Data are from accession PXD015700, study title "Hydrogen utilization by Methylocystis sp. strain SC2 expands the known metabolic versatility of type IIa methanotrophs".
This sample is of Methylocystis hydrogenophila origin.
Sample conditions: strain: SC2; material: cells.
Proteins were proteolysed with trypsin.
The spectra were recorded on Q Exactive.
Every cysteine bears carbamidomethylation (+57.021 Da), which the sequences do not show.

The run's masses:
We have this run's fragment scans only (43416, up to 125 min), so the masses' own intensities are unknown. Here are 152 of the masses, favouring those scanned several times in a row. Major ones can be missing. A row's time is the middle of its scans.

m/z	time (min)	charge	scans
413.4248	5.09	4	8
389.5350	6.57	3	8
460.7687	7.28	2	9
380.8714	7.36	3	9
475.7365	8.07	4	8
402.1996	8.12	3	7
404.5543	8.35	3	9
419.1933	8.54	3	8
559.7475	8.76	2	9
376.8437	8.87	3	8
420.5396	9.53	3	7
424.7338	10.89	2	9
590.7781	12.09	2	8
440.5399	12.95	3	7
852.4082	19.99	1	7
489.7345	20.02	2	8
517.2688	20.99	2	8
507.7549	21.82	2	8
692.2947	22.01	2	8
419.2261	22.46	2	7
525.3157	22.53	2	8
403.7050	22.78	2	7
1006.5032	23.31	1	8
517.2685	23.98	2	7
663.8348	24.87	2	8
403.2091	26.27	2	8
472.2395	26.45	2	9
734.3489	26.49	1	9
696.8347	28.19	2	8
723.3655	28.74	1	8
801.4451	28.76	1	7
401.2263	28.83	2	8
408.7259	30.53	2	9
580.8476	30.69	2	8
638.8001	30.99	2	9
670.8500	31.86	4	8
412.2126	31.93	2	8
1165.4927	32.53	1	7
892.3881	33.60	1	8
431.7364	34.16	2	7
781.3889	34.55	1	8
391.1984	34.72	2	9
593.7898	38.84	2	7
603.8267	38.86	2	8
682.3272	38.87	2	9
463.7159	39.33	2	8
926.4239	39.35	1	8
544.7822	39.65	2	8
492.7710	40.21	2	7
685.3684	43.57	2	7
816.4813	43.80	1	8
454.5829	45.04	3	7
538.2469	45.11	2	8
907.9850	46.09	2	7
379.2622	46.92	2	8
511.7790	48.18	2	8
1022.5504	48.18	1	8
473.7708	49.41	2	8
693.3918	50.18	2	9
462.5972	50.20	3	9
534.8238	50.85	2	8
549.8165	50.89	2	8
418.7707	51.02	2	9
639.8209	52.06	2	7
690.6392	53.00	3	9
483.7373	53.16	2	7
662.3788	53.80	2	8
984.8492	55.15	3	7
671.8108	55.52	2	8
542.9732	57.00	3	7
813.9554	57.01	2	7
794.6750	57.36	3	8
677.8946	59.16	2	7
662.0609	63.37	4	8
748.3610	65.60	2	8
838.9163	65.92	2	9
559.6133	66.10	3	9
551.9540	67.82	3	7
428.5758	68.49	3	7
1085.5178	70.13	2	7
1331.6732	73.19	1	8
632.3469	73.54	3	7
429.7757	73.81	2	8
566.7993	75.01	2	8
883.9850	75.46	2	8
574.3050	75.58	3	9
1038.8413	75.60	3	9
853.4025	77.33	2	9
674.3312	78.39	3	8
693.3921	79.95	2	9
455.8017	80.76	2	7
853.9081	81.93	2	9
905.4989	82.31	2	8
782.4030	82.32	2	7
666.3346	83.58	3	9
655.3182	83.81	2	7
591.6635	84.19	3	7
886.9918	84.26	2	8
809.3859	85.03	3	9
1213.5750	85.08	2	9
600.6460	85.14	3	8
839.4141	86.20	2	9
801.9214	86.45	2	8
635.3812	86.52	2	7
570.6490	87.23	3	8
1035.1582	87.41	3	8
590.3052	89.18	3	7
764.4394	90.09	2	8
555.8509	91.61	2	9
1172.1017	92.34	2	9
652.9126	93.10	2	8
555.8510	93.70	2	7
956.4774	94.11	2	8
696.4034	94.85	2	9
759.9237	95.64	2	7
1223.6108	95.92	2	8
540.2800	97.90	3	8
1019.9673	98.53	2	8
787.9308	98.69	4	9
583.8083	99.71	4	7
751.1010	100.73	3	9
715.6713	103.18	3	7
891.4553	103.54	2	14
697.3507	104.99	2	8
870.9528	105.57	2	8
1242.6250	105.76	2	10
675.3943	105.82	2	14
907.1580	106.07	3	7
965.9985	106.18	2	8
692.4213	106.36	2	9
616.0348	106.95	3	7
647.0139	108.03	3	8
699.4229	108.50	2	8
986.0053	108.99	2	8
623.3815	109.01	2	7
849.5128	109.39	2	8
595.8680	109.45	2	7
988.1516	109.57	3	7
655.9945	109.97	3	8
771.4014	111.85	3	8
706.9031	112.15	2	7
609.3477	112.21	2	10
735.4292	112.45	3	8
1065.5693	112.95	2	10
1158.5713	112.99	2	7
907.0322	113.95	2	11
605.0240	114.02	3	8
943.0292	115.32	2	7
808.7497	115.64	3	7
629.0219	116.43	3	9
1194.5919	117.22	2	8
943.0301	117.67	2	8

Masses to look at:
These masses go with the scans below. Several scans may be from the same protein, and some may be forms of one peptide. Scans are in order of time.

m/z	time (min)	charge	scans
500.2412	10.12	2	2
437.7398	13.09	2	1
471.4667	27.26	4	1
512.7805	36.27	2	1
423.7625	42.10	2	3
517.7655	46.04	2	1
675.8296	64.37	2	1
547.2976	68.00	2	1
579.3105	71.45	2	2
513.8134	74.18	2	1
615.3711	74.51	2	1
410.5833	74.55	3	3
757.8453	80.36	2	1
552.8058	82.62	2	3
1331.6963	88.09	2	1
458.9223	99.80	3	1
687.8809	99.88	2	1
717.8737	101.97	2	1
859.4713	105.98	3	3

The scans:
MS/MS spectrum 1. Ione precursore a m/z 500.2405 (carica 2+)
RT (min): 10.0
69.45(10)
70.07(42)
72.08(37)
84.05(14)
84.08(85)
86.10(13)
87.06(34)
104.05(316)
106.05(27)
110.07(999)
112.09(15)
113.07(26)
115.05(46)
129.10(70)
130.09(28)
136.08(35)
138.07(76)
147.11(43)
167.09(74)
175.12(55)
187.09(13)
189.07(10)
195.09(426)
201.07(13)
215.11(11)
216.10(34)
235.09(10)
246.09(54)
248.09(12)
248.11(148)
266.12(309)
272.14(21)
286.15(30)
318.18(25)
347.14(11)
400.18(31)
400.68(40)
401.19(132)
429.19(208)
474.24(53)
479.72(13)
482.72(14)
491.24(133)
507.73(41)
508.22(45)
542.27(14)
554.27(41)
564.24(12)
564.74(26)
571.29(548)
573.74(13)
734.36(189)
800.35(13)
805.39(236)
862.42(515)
Ion assignments: {"175.12": "y1 +R", "474.24": "y6", "571.29": "y7 +P", "286.15": "y7(2+)", "734.36": "y8 +Y", "805.39": "y9 +A", "862.42": "y10 +G", "195.09": "b2 +HG", "266.12": "b3 +A", "429.19": "b4 +Y", "215.11": "y2-NH3", "272.14": "y3-NH3", "554.27": "y7-NH3", "248.11": "b3-H2O", "508.22": "b5-H2O", "167.09": "a2", "401.19": "a4", "491.24": "precursor-H2O(2+)", "87.06": "internal GG-CO", "115.05": "internal GG", "70.07": "P immonium", "110.07": "H immonium", "112.09": "R-NH3 immonium", "136.08": "Y immonium"}
Candidate: HGAYPGGAGGR 0.99
Protein: Response regulator transcription factor (F7D13_14660, A0ABX6EK66, Methylocystis rosea)

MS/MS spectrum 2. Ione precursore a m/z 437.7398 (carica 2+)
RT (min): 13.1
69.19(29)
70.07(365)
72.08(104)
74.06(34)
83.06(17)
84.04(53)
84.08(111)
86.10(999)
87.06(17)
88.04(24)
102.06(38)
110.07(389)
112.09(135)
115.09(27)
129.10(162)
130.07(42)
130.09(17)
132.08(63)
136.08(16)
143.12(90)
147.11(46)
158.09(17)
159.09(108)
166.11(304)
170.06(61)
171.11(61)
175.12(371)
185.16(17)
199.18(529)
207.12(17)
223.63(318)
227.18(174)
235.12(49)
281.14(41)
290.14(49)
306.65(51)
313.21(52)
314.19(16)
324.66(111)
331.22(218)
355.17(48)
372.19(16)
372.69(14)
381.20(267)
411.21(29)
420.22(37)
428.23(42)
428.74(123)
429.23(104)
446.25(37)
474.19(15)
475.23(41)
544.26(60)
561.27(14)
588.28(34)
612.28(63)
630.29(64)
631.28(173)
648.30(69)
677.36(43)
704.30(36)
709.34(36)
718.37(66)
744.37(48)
Ion assignments: {"175.12": "y1 +R", "331.22": "y2 +R", "446.25": "y3 +D", "561.27": "y4 +D", "281.14": "y4(2+)", "648.30": "y5 +S", "324.66": "y5(2+)", "381.20": "y6(2+) +L", "227.18": "b2 +LL", "429.23": "b4 +SD", "544.26": "b5 +D", "158.09": "y1-NH3", "313.21": "y2-H2O", "314.19": "y2-NH3", "630.29": "y5-H2O", "631.28": "y5-NH3", "744.37": "y6-NH3", "372.19": "y6-H2O(2+)", "199.18": "a2", "428.74": "precursor-H2O(2+)", "474.19": "internal SDDR", "86.10": "L/I immonium", "88.04": "D immonium", "112.09": "R-NH3 immonium"}
Candidate: LLSDDRR 0.99
Protein: Response regulator transcription factor (F7D13_14660, A0ABX6EK66, Methylocystis rosea)

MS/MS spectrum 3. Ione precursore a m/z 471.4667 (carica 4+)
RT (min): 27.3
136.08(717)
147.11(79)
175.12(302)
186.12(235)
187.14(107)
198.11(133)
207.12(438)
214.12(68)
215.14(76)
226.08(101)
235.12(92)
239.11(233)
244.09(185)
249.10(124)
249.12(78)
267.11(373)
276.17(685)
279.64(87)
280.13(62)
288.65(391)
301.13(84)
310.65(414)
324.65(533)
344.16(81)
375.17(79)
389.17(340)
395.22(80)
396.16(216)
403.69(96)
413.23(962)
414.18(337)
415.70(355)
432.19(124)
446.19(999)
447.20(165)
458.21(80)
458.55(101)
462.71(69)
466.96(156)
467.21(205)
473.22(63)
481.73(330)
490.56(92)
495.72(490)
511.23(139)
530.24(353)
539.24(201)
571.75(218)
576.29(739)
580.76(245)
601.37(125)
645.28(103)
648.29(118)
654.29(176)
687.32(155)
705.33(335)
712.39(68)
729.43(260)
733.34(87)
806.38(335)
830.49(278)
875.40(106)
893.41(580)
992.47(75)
Ion assignments: {"175.12": "y1 +R", "276.17": "y2 +T", "413.23": "y3 +H", "207.12": "y3(2+)", "576.29": "y4 +Y", "288.65": "y4(2+)", "705.33": "y5 +E", "806.38": "y6 +T", "403.69": "y6(2+)", "893.41": "y7 +S", "992.47": "y8 +V", "490.56": "y12(3+)", "267.11": "b2 +HE", "414.18": "b3 +F", "511.23": "b4 +P", "648.29": "b5 +H", "324.65": "b5(2+)", "389.17": "b6(2+) +E", "446.19": "b7(2+) +N", "495.72": "b8(2+) +V", "539.24": "b9(2+) +S", "654.29": "b11(2+) +TE", "198.11": "y3-H2O(2+)", "279.64": "y4-H2O(2+)", "687.32": "y5-H2O", "344.16": "y5-H2O(2+)", "875.40": "y7-H2O", "249.10": "b2-H2O", "396.16": "b3-H2O", "530.24": "b9-H2O(2+)", "580.76": "b10-H2O(2+)", "645.28": "b11-H2O(2+)", "239.11": "a2", "466.96": "precursor-H2O(4+)", "467.21": "precursor-NH3(4+)", "186.12": "internal NV-CO", "214.12": "internal NV", "226.08": "internal EN-H2O", "235.12": "internal PH", "244.09": "internal EN", "301.13": "internal YH", "136.08": "Y immonium"}
Candidate: HEFPHENVSTEYHTR 0.99
Protein: Ubiquinone biosynthesis protein UbiH (F7D13_14995, A0ABX6EL45, Methylocystis rosea)

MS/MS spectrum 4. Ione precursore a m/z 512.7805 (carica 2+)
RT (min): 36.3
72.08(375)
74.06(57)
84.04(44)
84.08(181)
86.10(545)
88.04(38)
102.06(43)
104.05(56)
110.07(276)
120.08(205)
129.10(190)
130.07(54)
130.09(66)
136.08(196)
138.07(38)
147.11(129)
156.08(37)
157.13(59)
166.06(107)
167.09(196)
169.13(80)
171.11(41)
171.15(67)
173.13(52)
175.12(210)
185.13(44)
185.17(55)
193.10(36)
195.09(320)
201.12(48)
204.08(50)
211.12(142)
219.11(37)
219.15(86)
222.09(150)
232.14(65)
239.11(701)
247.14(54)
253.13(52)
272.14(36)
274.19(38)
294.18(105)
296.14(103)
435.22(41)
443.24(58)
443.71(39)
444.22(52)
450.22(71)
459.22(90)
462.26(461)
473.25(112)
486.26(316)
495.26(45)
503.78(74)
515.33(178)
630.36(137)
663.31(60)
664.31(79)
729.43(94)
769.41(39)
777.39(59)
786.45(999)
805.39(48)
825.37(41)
Ion assignments: {"175.12": "y1 +R", "515.33": "y4 +LLN", "630.36": "y5 +D", "729.43": "y6 +V", "786.45": "y7 +G", "462.26": "y8(2+) +H", "239.11": "b2 +TH", "296.14": "b3 +G", "272.14": "y2-NH3", "769.41": "y7-NH3", "74.06": "a1", "211.12": "a2", "167.09": "internal HG-CO", "195.09": "internal HG", "72.08": "V immonium", "86.10": "L/I immonium", "88.04": "D immonium", "110.07": "H immonium"}
Candidate: THGVDLLNR 0.99
Protein: Ubiquinone biosynthesis protein UbiH (F7D13_14995, A0ABX6EL45, Methylocystis rosea)

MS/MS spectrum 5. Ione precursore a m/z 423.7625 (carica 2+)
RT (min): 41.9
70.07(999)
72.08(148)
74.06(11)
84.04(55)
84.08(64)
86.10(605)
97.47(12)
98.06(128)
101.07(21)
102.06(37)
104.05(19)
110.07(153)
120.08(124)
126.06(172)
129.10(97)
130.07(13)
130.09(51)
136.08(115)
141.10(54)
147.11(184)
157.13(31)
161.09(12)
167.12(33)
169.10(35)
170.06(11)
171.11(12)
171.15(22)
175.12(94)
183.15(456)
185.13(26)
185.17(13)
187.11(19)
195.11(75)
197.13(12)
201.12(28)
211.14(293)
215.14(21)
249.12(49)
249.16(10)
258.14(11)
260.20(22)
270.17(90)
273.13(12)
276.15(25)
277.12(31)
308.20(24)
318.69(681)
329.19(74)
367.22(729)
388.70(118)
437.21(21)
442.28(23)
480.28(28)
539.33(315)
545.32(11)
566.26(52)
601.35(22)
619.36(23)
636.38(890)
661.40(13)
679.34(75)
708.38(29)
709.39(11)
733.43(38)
Ion assignments: {"175.12": "y1 +R", "329.19": "y3 +PG", "442.28": "y4 +L", "539.33": "y5 +P", "270.17": "y5(2+)", "636.38": "y6 +P", "318.69": "y6(2+)", "733.43": "y7 +P", "367.22": "y7(2+)", "211.14": "b2 +IP", "308.20": "b3 +P", "619.36": "y6-NH3", "183.15": "a2", "167.12": "internal PP-CO", "195.11": "internal PP", "70.07": "P immonium", "86.10": "L/I immonium"}
Candidate: IPPPLPGR 0.99
Protein: Ubiquinone biosynthesis protein UbiH (F7D13_14995, A0ABX6EL45, Methylocystis rosea)

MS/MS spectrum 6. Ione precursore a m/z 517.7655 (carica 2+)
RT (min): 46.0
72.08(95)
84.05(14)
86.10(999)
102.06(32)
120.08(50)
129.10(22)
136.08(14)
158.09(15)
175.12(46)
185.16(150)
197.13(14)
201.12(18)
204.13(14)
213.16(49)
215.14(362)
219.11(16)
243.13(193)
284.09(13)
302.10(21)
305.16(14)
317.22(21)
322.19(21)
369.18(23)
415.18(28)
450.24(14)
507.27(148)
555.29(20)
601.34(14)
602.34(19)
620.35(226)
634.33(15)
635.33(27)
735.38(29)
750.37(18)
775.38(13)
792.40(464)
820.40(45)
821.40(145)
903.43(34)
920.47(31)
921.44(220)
Ion assignments: {"175.12": "y1 +R", "322.19": "y2 +F", "450.24": "y3 +Q", "507.27": "y4 +G", "620.35": "y5 +I", "735.38": "y6 +D", "792.40": "y7 +G", "921.44": "y8 +E", "243.13": "b2 +IE", "415.18": "b4 +GD", "158.09": "y1-NH3", "305.16": "y2-NH3", "775.38": "y7-NH3", "903.43": "y8-H2O", "215.14": "a2", "284.09": "internal EGD-H2O", "302.10": "internal EGD", "84.05": "E-H2O immonium", "86.10": "L/I immonium", "102.06": "E immonium", "120.08": "F immonium"}
Candidate: IEGDIGQFR 0.99
Protein: Ubiquinone biosynthesis protein UbiH (F7D13_14995, A0ABX6EL45, Methylocystis rosea)

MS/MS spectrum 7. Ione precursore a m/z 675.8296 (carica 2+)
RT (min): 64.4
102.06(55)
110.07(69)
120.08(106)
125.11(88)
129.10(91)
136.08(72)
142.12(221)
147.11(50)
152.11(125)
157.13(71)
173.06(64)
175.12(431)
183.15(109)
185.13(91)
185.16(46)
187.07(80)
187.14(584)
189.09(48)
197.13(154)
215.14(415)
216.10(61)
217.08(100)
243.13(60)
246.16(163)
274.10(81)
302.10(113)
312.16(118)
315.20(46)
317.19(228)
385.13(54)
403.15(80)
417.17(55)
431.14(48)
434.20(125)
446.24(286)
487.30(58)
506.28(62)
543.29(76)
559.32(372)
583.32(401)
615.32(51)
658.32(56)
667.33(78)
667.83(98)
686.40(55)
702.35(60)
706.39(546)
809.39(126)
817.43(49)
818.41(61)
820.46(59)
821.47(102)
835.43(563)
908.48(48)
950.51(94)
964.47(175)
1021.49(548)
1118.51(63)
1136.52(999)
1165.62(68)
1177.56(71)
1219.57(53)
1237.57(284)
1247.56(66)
Ion assignments: {"175.12": "y1 +R", "246.16": "y2 +A", "317.19": "y3 +A", "446.24": "y4 +E", "559.32": "y5 +L", "706.39": "y6 +F", "835.43": "y7 +E", "964.47": "y8 +E", "1021.49": "y9 +G", "1136.52": "y10 +D", "1237.57": "y11 +T", "215.14": "b2 +LT", "818.41": "y7-NH3", "1118.51": "y10-H2O", "1219.57": "y11-H2O", "197.13": "b2-H2O", "312.16": "b3-H2O", "187.14": "a2", "173.06": "internal DG", "187.07": "internal GE", "189.09": "internal TD-CO", "217.08": "internal TD", "243.13": "internal LE", "274.10": "internal TDG", "302.10": "internal DGE", "403.15": "internal TDGE", "431.14": "internal DGEE", "102.06": "E immonium", "120.08": "F immonium"}
Candidate: LTDGEEFLEAAR 0.99
Protein: Response regulator transcription factor (F7D13_14660, A0ABX6EK66, Methylocystis rosea)

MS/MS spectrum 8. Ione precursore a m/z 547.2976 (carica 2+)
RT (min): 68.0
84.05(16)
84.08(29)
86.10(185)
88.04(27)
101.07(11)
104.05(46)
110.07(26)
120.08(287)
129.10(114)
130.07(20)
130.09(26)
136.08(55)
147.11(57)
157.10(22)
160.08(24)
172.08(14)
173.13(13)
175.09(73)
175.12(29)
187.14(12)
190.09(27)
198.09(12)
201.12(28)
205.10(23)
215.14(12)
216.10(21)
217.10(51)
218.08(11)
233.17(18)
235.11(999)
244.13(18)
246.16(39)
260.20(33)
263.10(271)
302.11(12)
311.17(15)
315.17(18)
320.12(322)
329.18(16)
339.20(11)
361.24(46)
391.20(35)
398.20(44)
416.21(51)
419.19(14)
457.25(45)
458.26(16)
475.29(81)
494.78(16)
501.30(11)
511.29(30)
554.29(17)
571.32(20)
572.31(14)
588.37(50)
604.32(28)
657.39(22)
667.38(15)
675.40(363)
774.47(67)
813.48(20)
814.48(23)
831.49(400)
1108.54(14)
Ion assignments: {"147.11": "y1 +K", "260.20": "y2 +I", "361.24": "y3 +T", "475.29": "y4 +N", "588.37": "y5 +I", "675.40": "y6 +S", "774.47": "y7 +V", "831.49": "y8 +G", "263.10": "b2 +DF", "320.12": "b3 +G", "419.19": "b4 +V", "129.10": "y1-H2O", "130.09": "y1-NH3", "458.26": "y4-NH3", "657.39": "y6-H2O", "813.48": "y8-H2O", "302.11": "b3-H2O", "88.04": "a1", "235.11": "a2", "391.20": "a4", "157.10": "internal GV", "173.13": "internal SI-CO", "187.14": "internal TI-CO", "198.09": "internal NT-H2O", "201.12": "internal SI", "205.10": "internal FG", "215.14": "internal TI", "216.10": "internal NT", "244.13": "internal GVS", "311.17": "internal INT-H2O", "315.17": "internal SIN", "329.18": "internal INT", "416.21": "internal SINT", "84.08": "K-NH3 immonium", "86.10": "L/I immonium", "120.08": "F immonium"}
Candidate: DFGVSINTIK 0.99
Protein: Response regulator transcription factor (F7D13_14660, A0ABX6EK66, Methylocystis rosea)

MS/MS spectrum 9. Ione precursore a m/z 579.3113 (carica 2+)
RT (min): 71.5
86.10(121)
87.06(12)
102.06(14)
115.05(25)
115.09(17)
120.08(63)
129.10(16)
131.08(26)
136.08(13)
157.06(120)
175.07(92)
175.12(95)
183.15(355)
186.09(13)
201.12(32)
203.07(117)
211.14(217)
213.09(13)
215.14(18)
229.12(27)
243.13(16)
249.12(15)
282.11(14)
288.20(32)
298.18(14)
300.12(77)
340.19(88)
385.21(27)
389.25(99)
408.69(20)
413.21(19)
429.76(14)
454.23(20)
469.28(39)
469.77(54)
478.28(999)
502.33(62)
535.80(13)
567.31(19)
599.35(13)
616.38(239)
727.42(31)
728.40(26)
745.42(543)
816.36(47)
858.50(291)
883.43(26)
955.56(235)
Ion assignments: {"175.12": "y1 +R", "288.20": "y2 +L", "389.25": "y3 +T", "502.33": "y4 +L", "616.38": "y5 +N", "745.42": "y6 +E", "858.50": "y7 +L", "429.76": "y7(2+)", "955.56": "y8 +P", "478.28": "y8(2+)", "535.80": "y9(2+) +D", "203.07": "b2 +SD", "300.12": "b3 +P", "413.21": "b4 +L", "599.35": "y5-NH3", "727.42": "y6-H2O", "728.40": "y6-NH3", "469.28": "y8-H2O(2+)", "469.77": "y8-NH3(2+)", "282.11": "b3-H2O", "175.07": "a2", "385.21": "a4", "183.15": "internal PL-CO", "211.14": "internal PL", "213.09": "internal DP", "215.14": "internal LT", "243.13": "internal LE", "340.19": "internal PLE", "454.23": "internal PLEN", "567.31": "internal PLENL", "86.10": "L/I immonium", "87.06": "N immonium", "102.06": "E immonium"}
Candidate: SDPLENLTLR 0.99
Protein: Response regulator transcription factor (F7D13_14660, A0ABX6EK66, Methylocystis rosea)

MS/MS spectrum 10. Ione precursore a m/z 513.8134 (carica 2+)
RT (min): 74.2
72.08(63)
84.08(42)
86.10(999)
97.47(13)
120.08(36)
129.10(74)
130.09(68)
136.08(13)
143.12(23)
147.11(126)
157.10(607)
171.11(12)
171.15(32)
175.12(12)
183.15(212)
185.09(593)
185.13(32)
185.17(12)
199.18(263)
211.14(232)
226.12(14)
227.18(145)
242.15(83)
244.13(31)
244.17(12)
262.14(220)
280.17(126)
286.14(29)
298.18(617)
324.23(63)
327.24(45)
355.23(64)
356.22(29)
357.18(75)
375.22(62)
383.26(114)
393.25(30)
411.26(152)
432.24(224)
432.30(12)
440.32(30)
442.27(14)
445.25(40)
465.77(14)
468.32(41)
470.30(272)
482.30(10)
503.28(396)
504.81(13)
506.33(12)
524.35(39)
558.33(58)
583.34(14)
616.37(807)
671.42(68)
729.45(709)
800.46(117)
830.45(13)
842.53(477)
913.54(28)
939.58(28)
Ion assignments: {"147.11": "y1 +K", "262.14": "y2 +D", "375.22": "y3 +L", "432.24": "y4 +G", "503.28": "y5 +A", "616.37": "y6 +L", "729.45": "y7 +I", "842.53": "y8 +L", "939.58": "y9 +P", "470.30": "y9(2+)", "185.09": "b2 +SP", "298.18": "b3 +L", "411.26": "b4 +I", "524.35": "b5 +L", "129.10": "y1-H2O", "130.09": "y1-NH3", "244.13": "y2-H2O", "356.22": "y7-H2O(2+)", "280.17": "b3-H2O", "393.25": "b4-H2O", "506.33": "b5-H2O", "157.10": "a2", "383.26": "a4", "504.81": "precursor-H2O(2+)", "143.12": "internal GL-CO", "171.11": "internal GL", "183.15": "internal PL-CO", "185.13": "internal LA", "211.14": "internal PL", "242.15": "internal LAG", "286.14": "internal GLD", "324.23": "internal PLI", "355.23": "internal ILAG", "357.18": "internal AGLD", "84.08": "K-NH3 immonium", "86.10": "L/I immonium"}
Candidate: SPLILAGLDK 0.99
Protein: Response regulator transcription factor (F7D13_14660, A0ABX6EK66, Methylocystis rosea)
Another precursor seems to contribute: ILELLAQAR, 2+, precursor 513.82. Ions: y1 175.12, b2 227.18, y4 445.25, y5 558.33, y6 671.42, y7 800.46, y8 913.54

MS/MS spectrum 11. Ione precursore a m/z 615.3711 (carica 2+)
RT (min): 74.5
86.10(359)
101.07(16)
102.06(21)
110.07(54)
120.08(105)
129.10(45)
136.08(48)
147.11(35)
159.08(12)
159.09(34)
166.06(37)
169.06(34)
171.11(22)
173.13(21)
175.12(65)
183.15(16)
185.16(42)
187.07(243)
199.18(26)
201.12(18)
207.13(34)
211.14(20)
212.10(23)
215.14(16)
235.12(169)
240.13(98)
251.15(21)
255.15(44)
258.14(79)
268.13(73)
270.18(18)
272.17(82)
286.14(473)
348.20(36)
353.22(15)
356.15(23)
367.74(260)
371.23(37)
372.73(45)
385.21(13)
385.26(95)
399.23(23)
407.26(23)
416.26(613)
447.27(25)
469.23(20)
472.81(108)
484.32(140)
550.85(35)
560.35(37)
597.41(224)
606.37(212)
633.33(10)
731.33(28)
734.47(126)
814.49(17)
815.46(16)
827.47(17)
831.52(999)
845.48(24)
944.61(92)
Ion assignments: {"175.12": "y1 +R", "272.17": "y2 +P", "385.26": "y3 +L", "484.32": "y4 +V", "597.41": "y5 +L", "734.47": "y6 +H", "367.74": "y6(2+)", "831.52": "y7 +P", "416.26": "y7(2+)", "944.61": "y8 +L", "472.81": "y8(2+)", "550.85": "y10(2+) +GV", "187.07": "b2 +EG", "286.14": "b3 +V", "399.23": "b4 +L", "633.33": "b6 +PH", "845.48": "b8 +LV", "255.15": "y2-NH3", "814.49": "y7-NH3", "169.06": "b2-H2O", "268.13": "b3-H2O", "827.47": "b8-H2O", "102.06": "a1", "159.08": "a2", "258.14": "a3", "371.23": "a4", "606.37": "precursor-H2O(2+)", "183.15": "internal LP-CO", "211.14": "internal LP", "235.12": "internal PH", "251.15": "internal HL", "270.18": "internal GVL", "348.20": "internal LPH", "447.27": "internal VLPH", "560.35": "internal PHLVL", "86.10": "L/I immonium", "110.07": "H immonium"}
Candidate: EGVLPHLVLPR 0.99
Protein: Ubiquinone biosynthesis protein UbiH (F7D13_14995, A0ABX6EL45, Methylocystis rosea)

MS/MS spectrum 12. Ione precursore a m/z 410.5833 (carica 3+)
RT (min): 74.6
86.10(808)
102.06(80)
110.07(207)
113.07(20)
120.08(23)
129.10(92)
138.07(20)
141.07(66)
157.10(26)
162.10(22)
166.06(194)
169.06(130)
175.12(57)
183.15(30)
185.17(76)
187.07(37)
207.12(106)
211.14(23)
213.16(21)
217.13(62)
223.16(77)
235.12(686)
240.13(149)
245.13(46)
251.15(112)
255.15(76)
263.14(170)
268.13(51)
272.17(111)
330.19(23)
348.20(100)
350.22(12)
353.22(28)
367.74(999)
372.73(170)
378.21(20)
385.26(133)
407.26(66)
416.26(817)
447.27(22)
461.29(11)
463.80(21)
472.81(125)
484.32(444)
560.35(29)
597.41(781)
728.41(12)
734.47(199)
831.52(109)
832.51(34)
The same neutral mass as scan 11, in a different charge state and at about the same time. Recurring here: scan 11's y3, y4, y5, y6, y6(2+), y7, y7(2+) and y8(2+).
Ion assignments: {"175.12": "y1 +R", "272.17": "y2 +P", "385.26": "y3 +L", "484.32": "y4 +V", "597.41": "y5 +L", "734.47": "y6 +H", "367.74": "y6(2+)", "831.52": "y7 +P", "416.26": "y7(2+)", "472.81": "y8(2+) +L", "187.07": "b2 +EG", "255.15": "y2-NH3", "169.06": "b2-H2O", "268.13": "b3-H2O", "728.41": "b7-H2O", "102.06": "a1", "129.10": "internal GV-CO", "157.10": "internal GV", "183.15": "internal LP-CO", "185.17": "internal VL-CO", "207.12": "internal PH-CO", "211.14": "internal LP", "213.16": "internal VL", "223.16": "internal HL-CO", "235.12": "internal PH", "251.15": "internal HL", "348.20": "internal LPH", "350.22": "internal HLV", "447.27": "internal VLPH", "461.29": "internal LPHL", "560.35": "internal PHLVL", "86.10": "L/I immonium", "110.07": "H immonium"}
Candidate: EGVLPHLVLPR 0.99
Protein: Ubiquinone biosynthesis protein UbiH (F7D13_14995, A0ABX6EL45, Methylocystis rosea)

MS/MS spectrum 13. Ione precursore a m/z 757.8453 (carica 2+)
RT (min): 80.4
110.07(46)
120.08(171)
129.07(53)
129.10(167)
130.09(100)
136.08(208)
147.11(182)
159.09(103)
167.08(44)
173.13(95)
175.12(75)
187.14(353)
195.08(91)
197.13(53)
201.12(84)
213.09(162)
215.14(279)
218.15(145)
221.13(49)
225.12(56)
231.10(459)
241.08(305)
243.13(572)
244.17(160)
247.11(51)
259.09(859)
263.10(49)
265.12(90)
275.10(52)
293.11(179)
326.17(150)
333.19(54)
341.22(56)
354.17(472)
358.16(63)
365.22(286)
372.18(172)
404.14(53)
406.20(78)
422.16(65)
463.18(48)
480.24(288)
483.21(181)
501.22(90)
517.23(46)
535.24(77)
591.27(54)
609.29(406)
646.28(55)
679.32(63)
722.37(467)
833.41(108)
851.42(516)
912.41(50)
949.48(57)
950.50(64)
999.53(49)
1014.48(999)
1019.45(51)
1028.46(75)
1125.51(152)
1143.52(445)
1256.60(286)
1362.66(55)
Ion assignments: no ion series assigned
Candidate: none found

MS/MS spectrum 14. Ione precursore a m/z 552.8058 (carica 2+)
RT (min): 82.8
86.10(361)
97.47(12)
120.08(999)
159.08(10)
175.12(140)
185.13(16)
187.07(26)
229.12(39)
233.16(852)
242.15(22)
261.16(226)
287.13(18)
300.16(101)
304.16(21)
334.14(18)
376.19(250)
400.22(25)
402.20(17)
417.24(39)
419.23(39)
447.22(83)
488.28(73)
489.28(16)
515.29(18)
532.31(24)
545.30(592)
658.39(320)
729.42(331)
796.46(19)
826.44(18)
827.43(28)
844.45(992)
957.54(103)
Ion assignments: {"175.12": "y1 +R", "304.16": "y2 +E", "417.24": "y3 +L", "488.28": "y4 +A", "545.30": "y5 +G", "658.39": "y6 +L", "729.42": "y7 +A", "844.45": "y8 +D", "957.54": "y9 +L", "261.16": "b2 +FL", "376.19": "b3 +D", "447.22": "b4 +A", "287.13": "y2-NH3", "400.22": "y3-NH3", "826.44": "y8-H2O", "827.43": "y8-NH3", "233.16": "a2", "419.23": "a4", "159.08": "internal DA-CO", "185.13": "internal AL", "187.07": "internal DA", "229.12": "internal LD", "242.15": "internal ALG", "300.16": "internal LDA", "86.10": "L/I immonium", "120.08": "F immonium"}
Candidate: FLDALGALER 0.99
Protein: Ubiquinone biosynthesis protein UbiH (F7D13_14995, A0ABX6EL45, Methylocystis rosea)

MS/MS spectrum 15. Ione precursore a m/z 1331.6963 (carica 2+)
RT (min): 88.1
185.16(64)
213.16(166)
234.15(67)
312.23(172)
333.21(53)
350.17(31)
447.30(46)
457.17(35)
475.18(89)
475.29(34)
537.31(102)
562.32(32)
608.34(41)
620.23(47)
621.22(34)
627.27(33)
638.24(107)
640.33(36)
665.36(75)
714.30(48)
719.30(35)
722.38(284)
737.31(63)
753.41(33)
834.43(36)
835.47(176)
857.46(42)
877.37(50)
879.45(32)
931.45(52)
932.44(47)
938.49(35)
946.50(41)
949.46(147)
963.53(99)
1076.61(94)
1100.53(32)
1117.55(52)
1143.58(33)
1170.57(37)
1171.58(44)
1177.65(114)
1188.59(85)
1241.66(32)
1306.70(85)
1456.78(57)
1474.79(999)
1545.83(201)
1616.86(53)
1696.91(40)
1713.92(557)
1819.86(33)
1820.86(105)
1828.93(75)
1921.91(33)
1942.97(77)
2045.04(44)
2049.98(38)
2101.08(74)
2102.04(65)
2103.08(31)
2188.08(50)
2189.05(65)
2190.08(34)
Ion assignments: {"234.15": "y2 +SK", "333.21": "y3 +V", "537.31": "y5 +GF", "608.34": "y6 +A", "665.36": "y7 +G", "722.38": "y8 +G", "835.47": "y9 +L", "963.53": "y10 +Q", "1076.61": "y11 +L", "1177.65": "y12 +T", "1306.70": "y13 +E", "1474.79": "y15 +PA", "1545.83": "y16 +A", "1616.86": "y17 +A", "1713.92": "y18 +P", "857.46": "y18(2+)", "1828.93": "y19 +D", "1942.97": "y20 +N", "2101.08": "y22 +GT", "2188.08": "y23 +S", "213.16": "b2 +IV", "312.23": "b3 +V", "475.29": "b4 +Y", "562.32": "b5 +S", "834.43": "b8 +GTN", "949.46": "b9 +D", "1117.55": "b11 +PA", "1188.59": "b12 +A", "946.50": "y10-NH3", "1456.78": "y15-H2O", "1696.91": "y18-NH3", "931.45": "b9-H2O", "932.44": "b9-NH3", "1100.53": "b11-NH3", "1170.57": "b12-H2O", "1171.58": "b12-NH3", "185.16": "a2", "447.30": "a4", "350.17": "internal VYS", "640.33": "internal PAETLQ"}
Candidate: IVVYSGTNDPAAPAETLQLGGAGFVSK 0.90
Protein: Response regulator transcription factor (F7D13_14660, A0ABX6EK66, Methylocystis rosea)

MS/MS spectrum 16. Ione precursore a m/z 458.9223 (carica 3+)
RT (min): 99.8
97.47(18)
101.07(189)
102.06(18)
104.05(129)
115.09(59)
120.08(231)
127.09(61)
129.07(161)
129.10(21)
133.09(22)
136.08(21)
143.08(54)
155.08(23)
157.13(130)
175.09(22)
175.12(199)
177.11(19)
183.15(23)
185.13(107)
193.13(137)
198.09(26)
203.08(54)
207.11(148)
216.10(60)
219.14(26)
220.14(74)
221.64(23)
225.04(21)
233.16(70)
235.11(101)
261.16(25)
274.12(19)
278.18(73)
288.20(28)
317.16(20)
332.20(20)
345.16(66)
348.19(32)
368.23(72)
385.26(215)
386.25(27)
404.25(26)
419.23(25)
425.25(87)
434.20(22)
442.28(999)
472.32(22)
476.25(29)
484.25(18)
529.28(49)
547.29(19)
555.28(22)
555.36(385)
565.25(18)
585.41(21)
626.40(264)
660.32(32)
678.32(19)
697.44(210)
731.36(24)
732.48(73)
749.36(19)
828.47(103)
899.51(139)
Ion assignments: {"175.12": "y1 +R", "288.20": "y2 +L", "385.26": "y3 +P", "193.13": "y3(2+)", "442.28": "y4 +G", "221.64": "y4(2+)", "555.36": "y5 +L", "278.18": "y5(2+)", "626.40": "y6 +A", "697.44": "y7 +A", "828.47": "y8 +M", "899.51": "y9 +A", "129.07": "b2 +GA", "216.10": "b3 +S", "476.25": "b5 +FI", "547.29": "b6 +A", "678.32": "b7 +M", "749.36": "b8 +A", "368.23": "y3-NH3", "425.25": "y4-NH3", "198.09": "b3-H2O", "345.16": "b4-H2O", "529.28": "b6-H2O", "660.32": "b7-H2O", "731.36": "b8-H2O", "101.07": "a2", "115.09": "internal AA-CO", "127.09": "internal GP-CO", "143.08": "internal AA", "155.08": "internal GP", "157.13": "internal IA-CO", "175.09": "internal AM-CO", "185.13": "internal IA", "203.08": "internal AM", "207.11": "internal SF-CO", "233.16": "internal FI-CO", "235.11": "internal SF", "261.16": "internal FI", "274.12": "internal AMA", "332.20": "internal FIA", "348.19": "internal SFI", "419.23": "internal ASFI", "104.05": "M immonium", "120.08": "F immonium"}
Candidate: GASFIAMAALGPLR 0.99
Protein: Ubiquinone biosynthesis protein UbiH (F7D13_14995, A0ABX6EL45, Methylocystis rosea)

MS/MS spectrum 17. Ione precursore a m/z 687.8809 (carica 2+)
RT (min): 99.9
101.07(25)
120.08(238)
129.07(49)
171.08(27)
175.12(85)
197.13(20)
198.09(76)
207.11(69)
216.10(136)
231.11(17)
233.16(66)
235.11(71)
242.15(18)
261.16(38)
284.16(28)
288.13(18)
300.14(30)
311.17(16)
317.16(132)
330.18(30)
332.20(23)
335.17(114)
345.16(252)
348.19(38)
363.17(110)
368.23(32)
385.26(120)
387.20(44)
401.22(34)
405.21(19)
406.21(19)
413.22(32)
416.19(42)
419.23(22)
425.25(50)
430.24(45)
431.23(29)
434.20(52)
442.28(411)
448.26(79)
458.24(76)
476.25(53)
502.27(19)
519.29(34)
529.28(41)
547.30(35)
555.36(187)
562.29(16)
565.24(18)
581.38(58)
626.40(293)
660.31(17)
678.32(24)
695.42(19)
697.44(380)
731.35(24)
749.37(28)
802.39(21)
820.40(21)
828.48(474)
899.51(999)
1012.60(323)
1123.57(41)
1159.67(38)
Same neutral mass as scan 16, in a different charge state and at about the same time. Shared peaks include that scan's y1, y3, y4, y5, y6, y7, y8 and y9.
Ion assignments: {"175.12": "y1 +R", "385.26": "y3 +PL", "442.28": "y4 +G", "555.36": "y5 +L", "626.40": "y6 +A", "697.44": "y7 +A", "828.48": "y8 +M", "899.51": "y9 +A", "1012.60": "y10 +I", "1159.67": "y11 +F", "129.07": "b2 +GA", "216.10": "b3 +S", "363.17": "b4 +F", "476.25": "b5 +I", "678.32": "b7 +AM", "749.37": "b8 +A", "820.40": "b9 +A", "368.23": "y3-NH3", "425.25": "y4-NH3", "198.09": "b3-H2O", "345.16": "b4-H2O", "458.24": "b5-H2O", "529.28": "b6-H2O", "660.31": "b7-H2O", "731.35": "b8-H2O", "802.39": "b9-H2O", "101.07": "a2", "335.17": "a4", "448.26": "a5", "207.11": "internal SF-CO", "233.16": "internal FI-CO", "235.11": "internal SF", "242.15": "internal ALG", "261.16": "internal FI", "330.18": "internal SFI-H2O", "332.20": "internal FIA", "348.19": "internal SFI", "419.23": "internal ASFI", "120.08": "F immonium"}
Candidate: GASFIAMAALGPLR 0.99
Protein: Ubiquinone biosynthesis protein UbiH (F7D13_14995, A0ABX6EL45, Methylocystis rosea)

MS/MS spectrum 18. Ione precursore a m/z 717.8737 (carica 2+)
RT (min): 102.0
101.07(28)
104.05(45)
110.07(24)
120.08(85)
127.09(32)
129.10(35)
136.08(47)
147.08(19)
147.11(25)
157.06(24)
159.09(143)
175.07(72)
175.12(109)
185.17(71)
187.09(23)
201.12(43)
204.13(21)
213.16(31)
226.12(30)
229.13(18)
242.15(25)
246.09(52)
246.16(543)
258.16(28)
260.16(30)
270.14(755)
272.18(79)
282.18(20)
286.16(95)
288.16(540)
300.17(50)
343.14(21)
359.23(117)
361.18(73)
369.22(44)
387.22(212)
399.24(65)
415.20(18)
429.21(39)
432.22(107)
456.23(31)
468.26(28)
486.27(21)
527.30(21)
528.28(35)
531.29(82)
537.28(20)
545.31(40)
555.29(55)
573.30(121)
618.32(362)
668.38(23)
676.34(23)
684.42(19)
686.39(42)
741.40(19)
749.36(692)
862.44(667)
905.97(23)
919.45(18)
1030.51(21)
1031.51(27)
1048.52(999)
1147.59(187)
Ion assignments: {"175.12": "y1 +R", "246.16": "y2 +A", "361.18": "y3 +D", "432.22": "y4 +A", "531.29": "y5 +V", "618.32": "y6 +S", "749.36": "y7 +M", "862.44": "y8 +L", "1048.52": "y9 +W", "1147.59": "y10 +V", "175.07": "b2 +SS", "288.16": "b3 +L", "387.22": "b4 +V", "573.30": "b5 +W", "686.39": "b6 +L", "229.13": "y2-NH3", "415.20": "y4-NH3", "1030.51": "y9-H2O", "157.06": "b2-H2O", "270.14": "b3-H2O", "369.22": "b4-H2O", "555.29": "b5-H2O", "668.38": "b6-H2O", "147.08": "a2", "260.16": "a3", "359.23": "a4", "545.31": "a5", "185.17": "internal LV-CO", "201.12": "internal SL", "213.16": "internal LV", "258.16": "internal VW-CO", "286.16": "internal VW", "399.24": "internal LVW", "486.27": "internal SLVW", "104.05": "M immonium", "159.09": "W immonium", "1031.51": "y9-H2O isotope"}
Candidate: SSLVWLMSVADAR 0.99
Protein: Ubiquinone biosynthesis protein UbiH (F7D13_14995, A0ABX6EL45, Methylocystis rosea)

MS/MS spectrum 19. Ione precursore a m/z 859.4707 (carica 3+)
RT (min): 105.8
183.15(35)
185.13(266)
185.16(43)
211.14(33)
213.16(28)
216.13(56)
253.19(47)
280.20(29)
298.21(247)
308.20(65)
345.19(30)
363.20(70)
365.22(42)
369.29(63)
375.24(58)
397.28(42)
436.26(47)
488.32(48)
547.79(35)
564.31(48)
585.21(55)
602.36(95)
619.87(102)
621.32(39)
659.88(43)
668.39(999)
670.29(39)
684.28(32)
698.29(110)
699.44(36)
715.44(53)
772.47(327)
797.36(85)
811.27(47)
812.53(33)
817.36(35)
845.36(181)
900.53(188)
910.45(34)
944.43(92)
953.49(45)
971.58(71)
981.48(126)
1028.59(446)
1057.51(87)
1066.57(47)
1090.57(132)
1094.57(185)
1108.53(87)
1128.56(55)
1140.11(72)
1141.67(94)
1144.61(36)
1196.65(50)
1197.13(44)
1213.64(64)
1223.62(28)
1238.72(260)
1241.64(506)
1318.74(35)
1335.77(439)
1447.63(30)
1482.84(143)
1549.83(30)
Ion assignments: {"375.24": "y3 +SLR", "488.32": "y4 +L", "602.36": "y5 +N", "715.44": "y6 +L", "772.47": "y7 +G", "900.53": "y8 +Q", "1028.59": "y10 +GA", "1141.67": "y11 +I", "1238.72": "y12 +P", "619.87": "y12(2+)", "1335.77": "y13 +P", "668.39": "y13(2+)", "1482.84": "y14 +F", "1090.57": "y20(2+)", "1140.11": "y21(2+) +V", "1196.65": "y22(2+) +L", "185.13": "b2 +LA", "298.21": "b3 +L", "397.28": "b4 +V", "981.48": "b9", "1094.57": "b10 +I", "547.79": "b10(2+)", "1241.64": "b11 +F", "621.32": "b11(2+)", "1318.74": "y13-NH3", "659.88": "y13-NH3(2+)", "280.20": "b3-H2O", "1223.62": "b11-H2O", "369.29": "a4", "953.49": "a9", "1066.57": "a10", "1213.64": "a11", "183.15": "internal PI-CO", "185.16": "internal LV-CO", "211.14": "internal PI", "213.16": "internal LV", "308.20": "internal PPI", "365.22": "internal PPIG", "436.26": "internal PPIGA", "564.31": "internal PPIGAQ"}
Candidate: LALVGETCHIFPPIGAQGLNLSLR 0.99
Protein: Ubiquinone biosynthesis protein UbiH (F7D13_14995, A0ABX6EL45, Methylocystis rosea)

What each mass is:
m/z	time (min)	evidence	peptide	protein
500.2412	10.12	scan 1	HGAYPGGAGGR	Response regulator transcription factor (A0ABX6EK66)
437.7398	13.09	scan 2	LLSDDRR	Response regulator transcription factor (A0ABX6EK66)
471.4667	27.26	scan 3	HEFPHENVSTEYHTR	Ubiquinone biosynthesis protein UbiH (A0ABX6EL45)
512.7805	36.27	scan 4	THGVDLLNR	Ubiquinone biosynthesis protein UbiH (A0ABX6EL45)
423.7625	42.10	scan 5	IPPPLPGR	Ubiquinone biosynthesis protein UbiH (A0ABX6EL45)
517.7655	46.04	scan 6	IEGDIGQFR	Ubiquinone biosynthesis protein UbiH (A0ABX6EL45)
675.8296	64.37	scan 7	LTDGEEFLEAAR	Response regulator transcription factor (A0ABX6EK66)
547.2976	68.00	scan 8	DFGVSINTIK	Response regulator transcription factor (A0ABX6EK66)
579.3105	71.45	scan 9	SDPLENLTLR	Response regulator transcription factor (A0ABX6EK66)
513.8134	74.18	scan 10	SPLILAGLDK	Response regulator transcription factor (A0ABX6EK66)
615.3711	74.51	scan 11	EGVLPHLVLPR	Ubiquinone biosynthesis protein UbiH (A0ABX6EL45)
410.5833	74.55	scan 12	EGVLPHLVLPR	Ubiquinone biosynthesis protein UbiH (A0ABX6EL45)
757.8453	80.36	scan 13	unknown	-
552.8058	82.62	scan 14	FLDALGALER	Ubiquinone biosynthesis protein UbiH (A0ABX6EL45)
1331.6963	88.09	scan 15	IVVYSGTNDPAAPAETLQLGGAGFVSK	Response regulator transcription factor (A0ABX6EK66)
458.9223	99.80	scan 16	GASFIAMAALGPLR	Ubiquinone biosynthesis protein UbiH (A0ABX6EL45)
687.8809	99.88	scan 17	GASFIAMAALGPLR	Ubiquinone biosynthesis protein UbiH (A0ABX6EL45)
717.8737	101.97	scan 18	SSLVWLMSVADAR	Ubiquinone biosynthesis protein UbiH (A0ABX6EL45)
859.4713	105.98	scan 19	LALVGETCHIFPPIGAQGLNLSLR	Ubiquinone biosynthesis protein UbiH (A0ABX6EL45)

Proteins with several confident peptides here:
- Scans 1, 2, 7, 8, 9, 10 and 15: 7 peptides of Response regulator transcription factor (F7D13_14660, A0ABX6EK66, Methylocystis rosea). These scans cover residues 45-61, 68-79, 113-139, 170-179, 199-208 and 235-245 of its 261 residues.
- Scans 3, 4, 5, 6, 11, 12, 14, 16, 17, 18 and 19: 9 peptides of Ubiquinone biosynthesis protein UbiH (F7D13_14995, A0ABX6EL45, Methylocystis rosea). These scans cover residues 41-48, 59-68, 195-209, 228-240, 267-275, 289-312, 351-359, 373-386 and 392-402 of its 425 residues.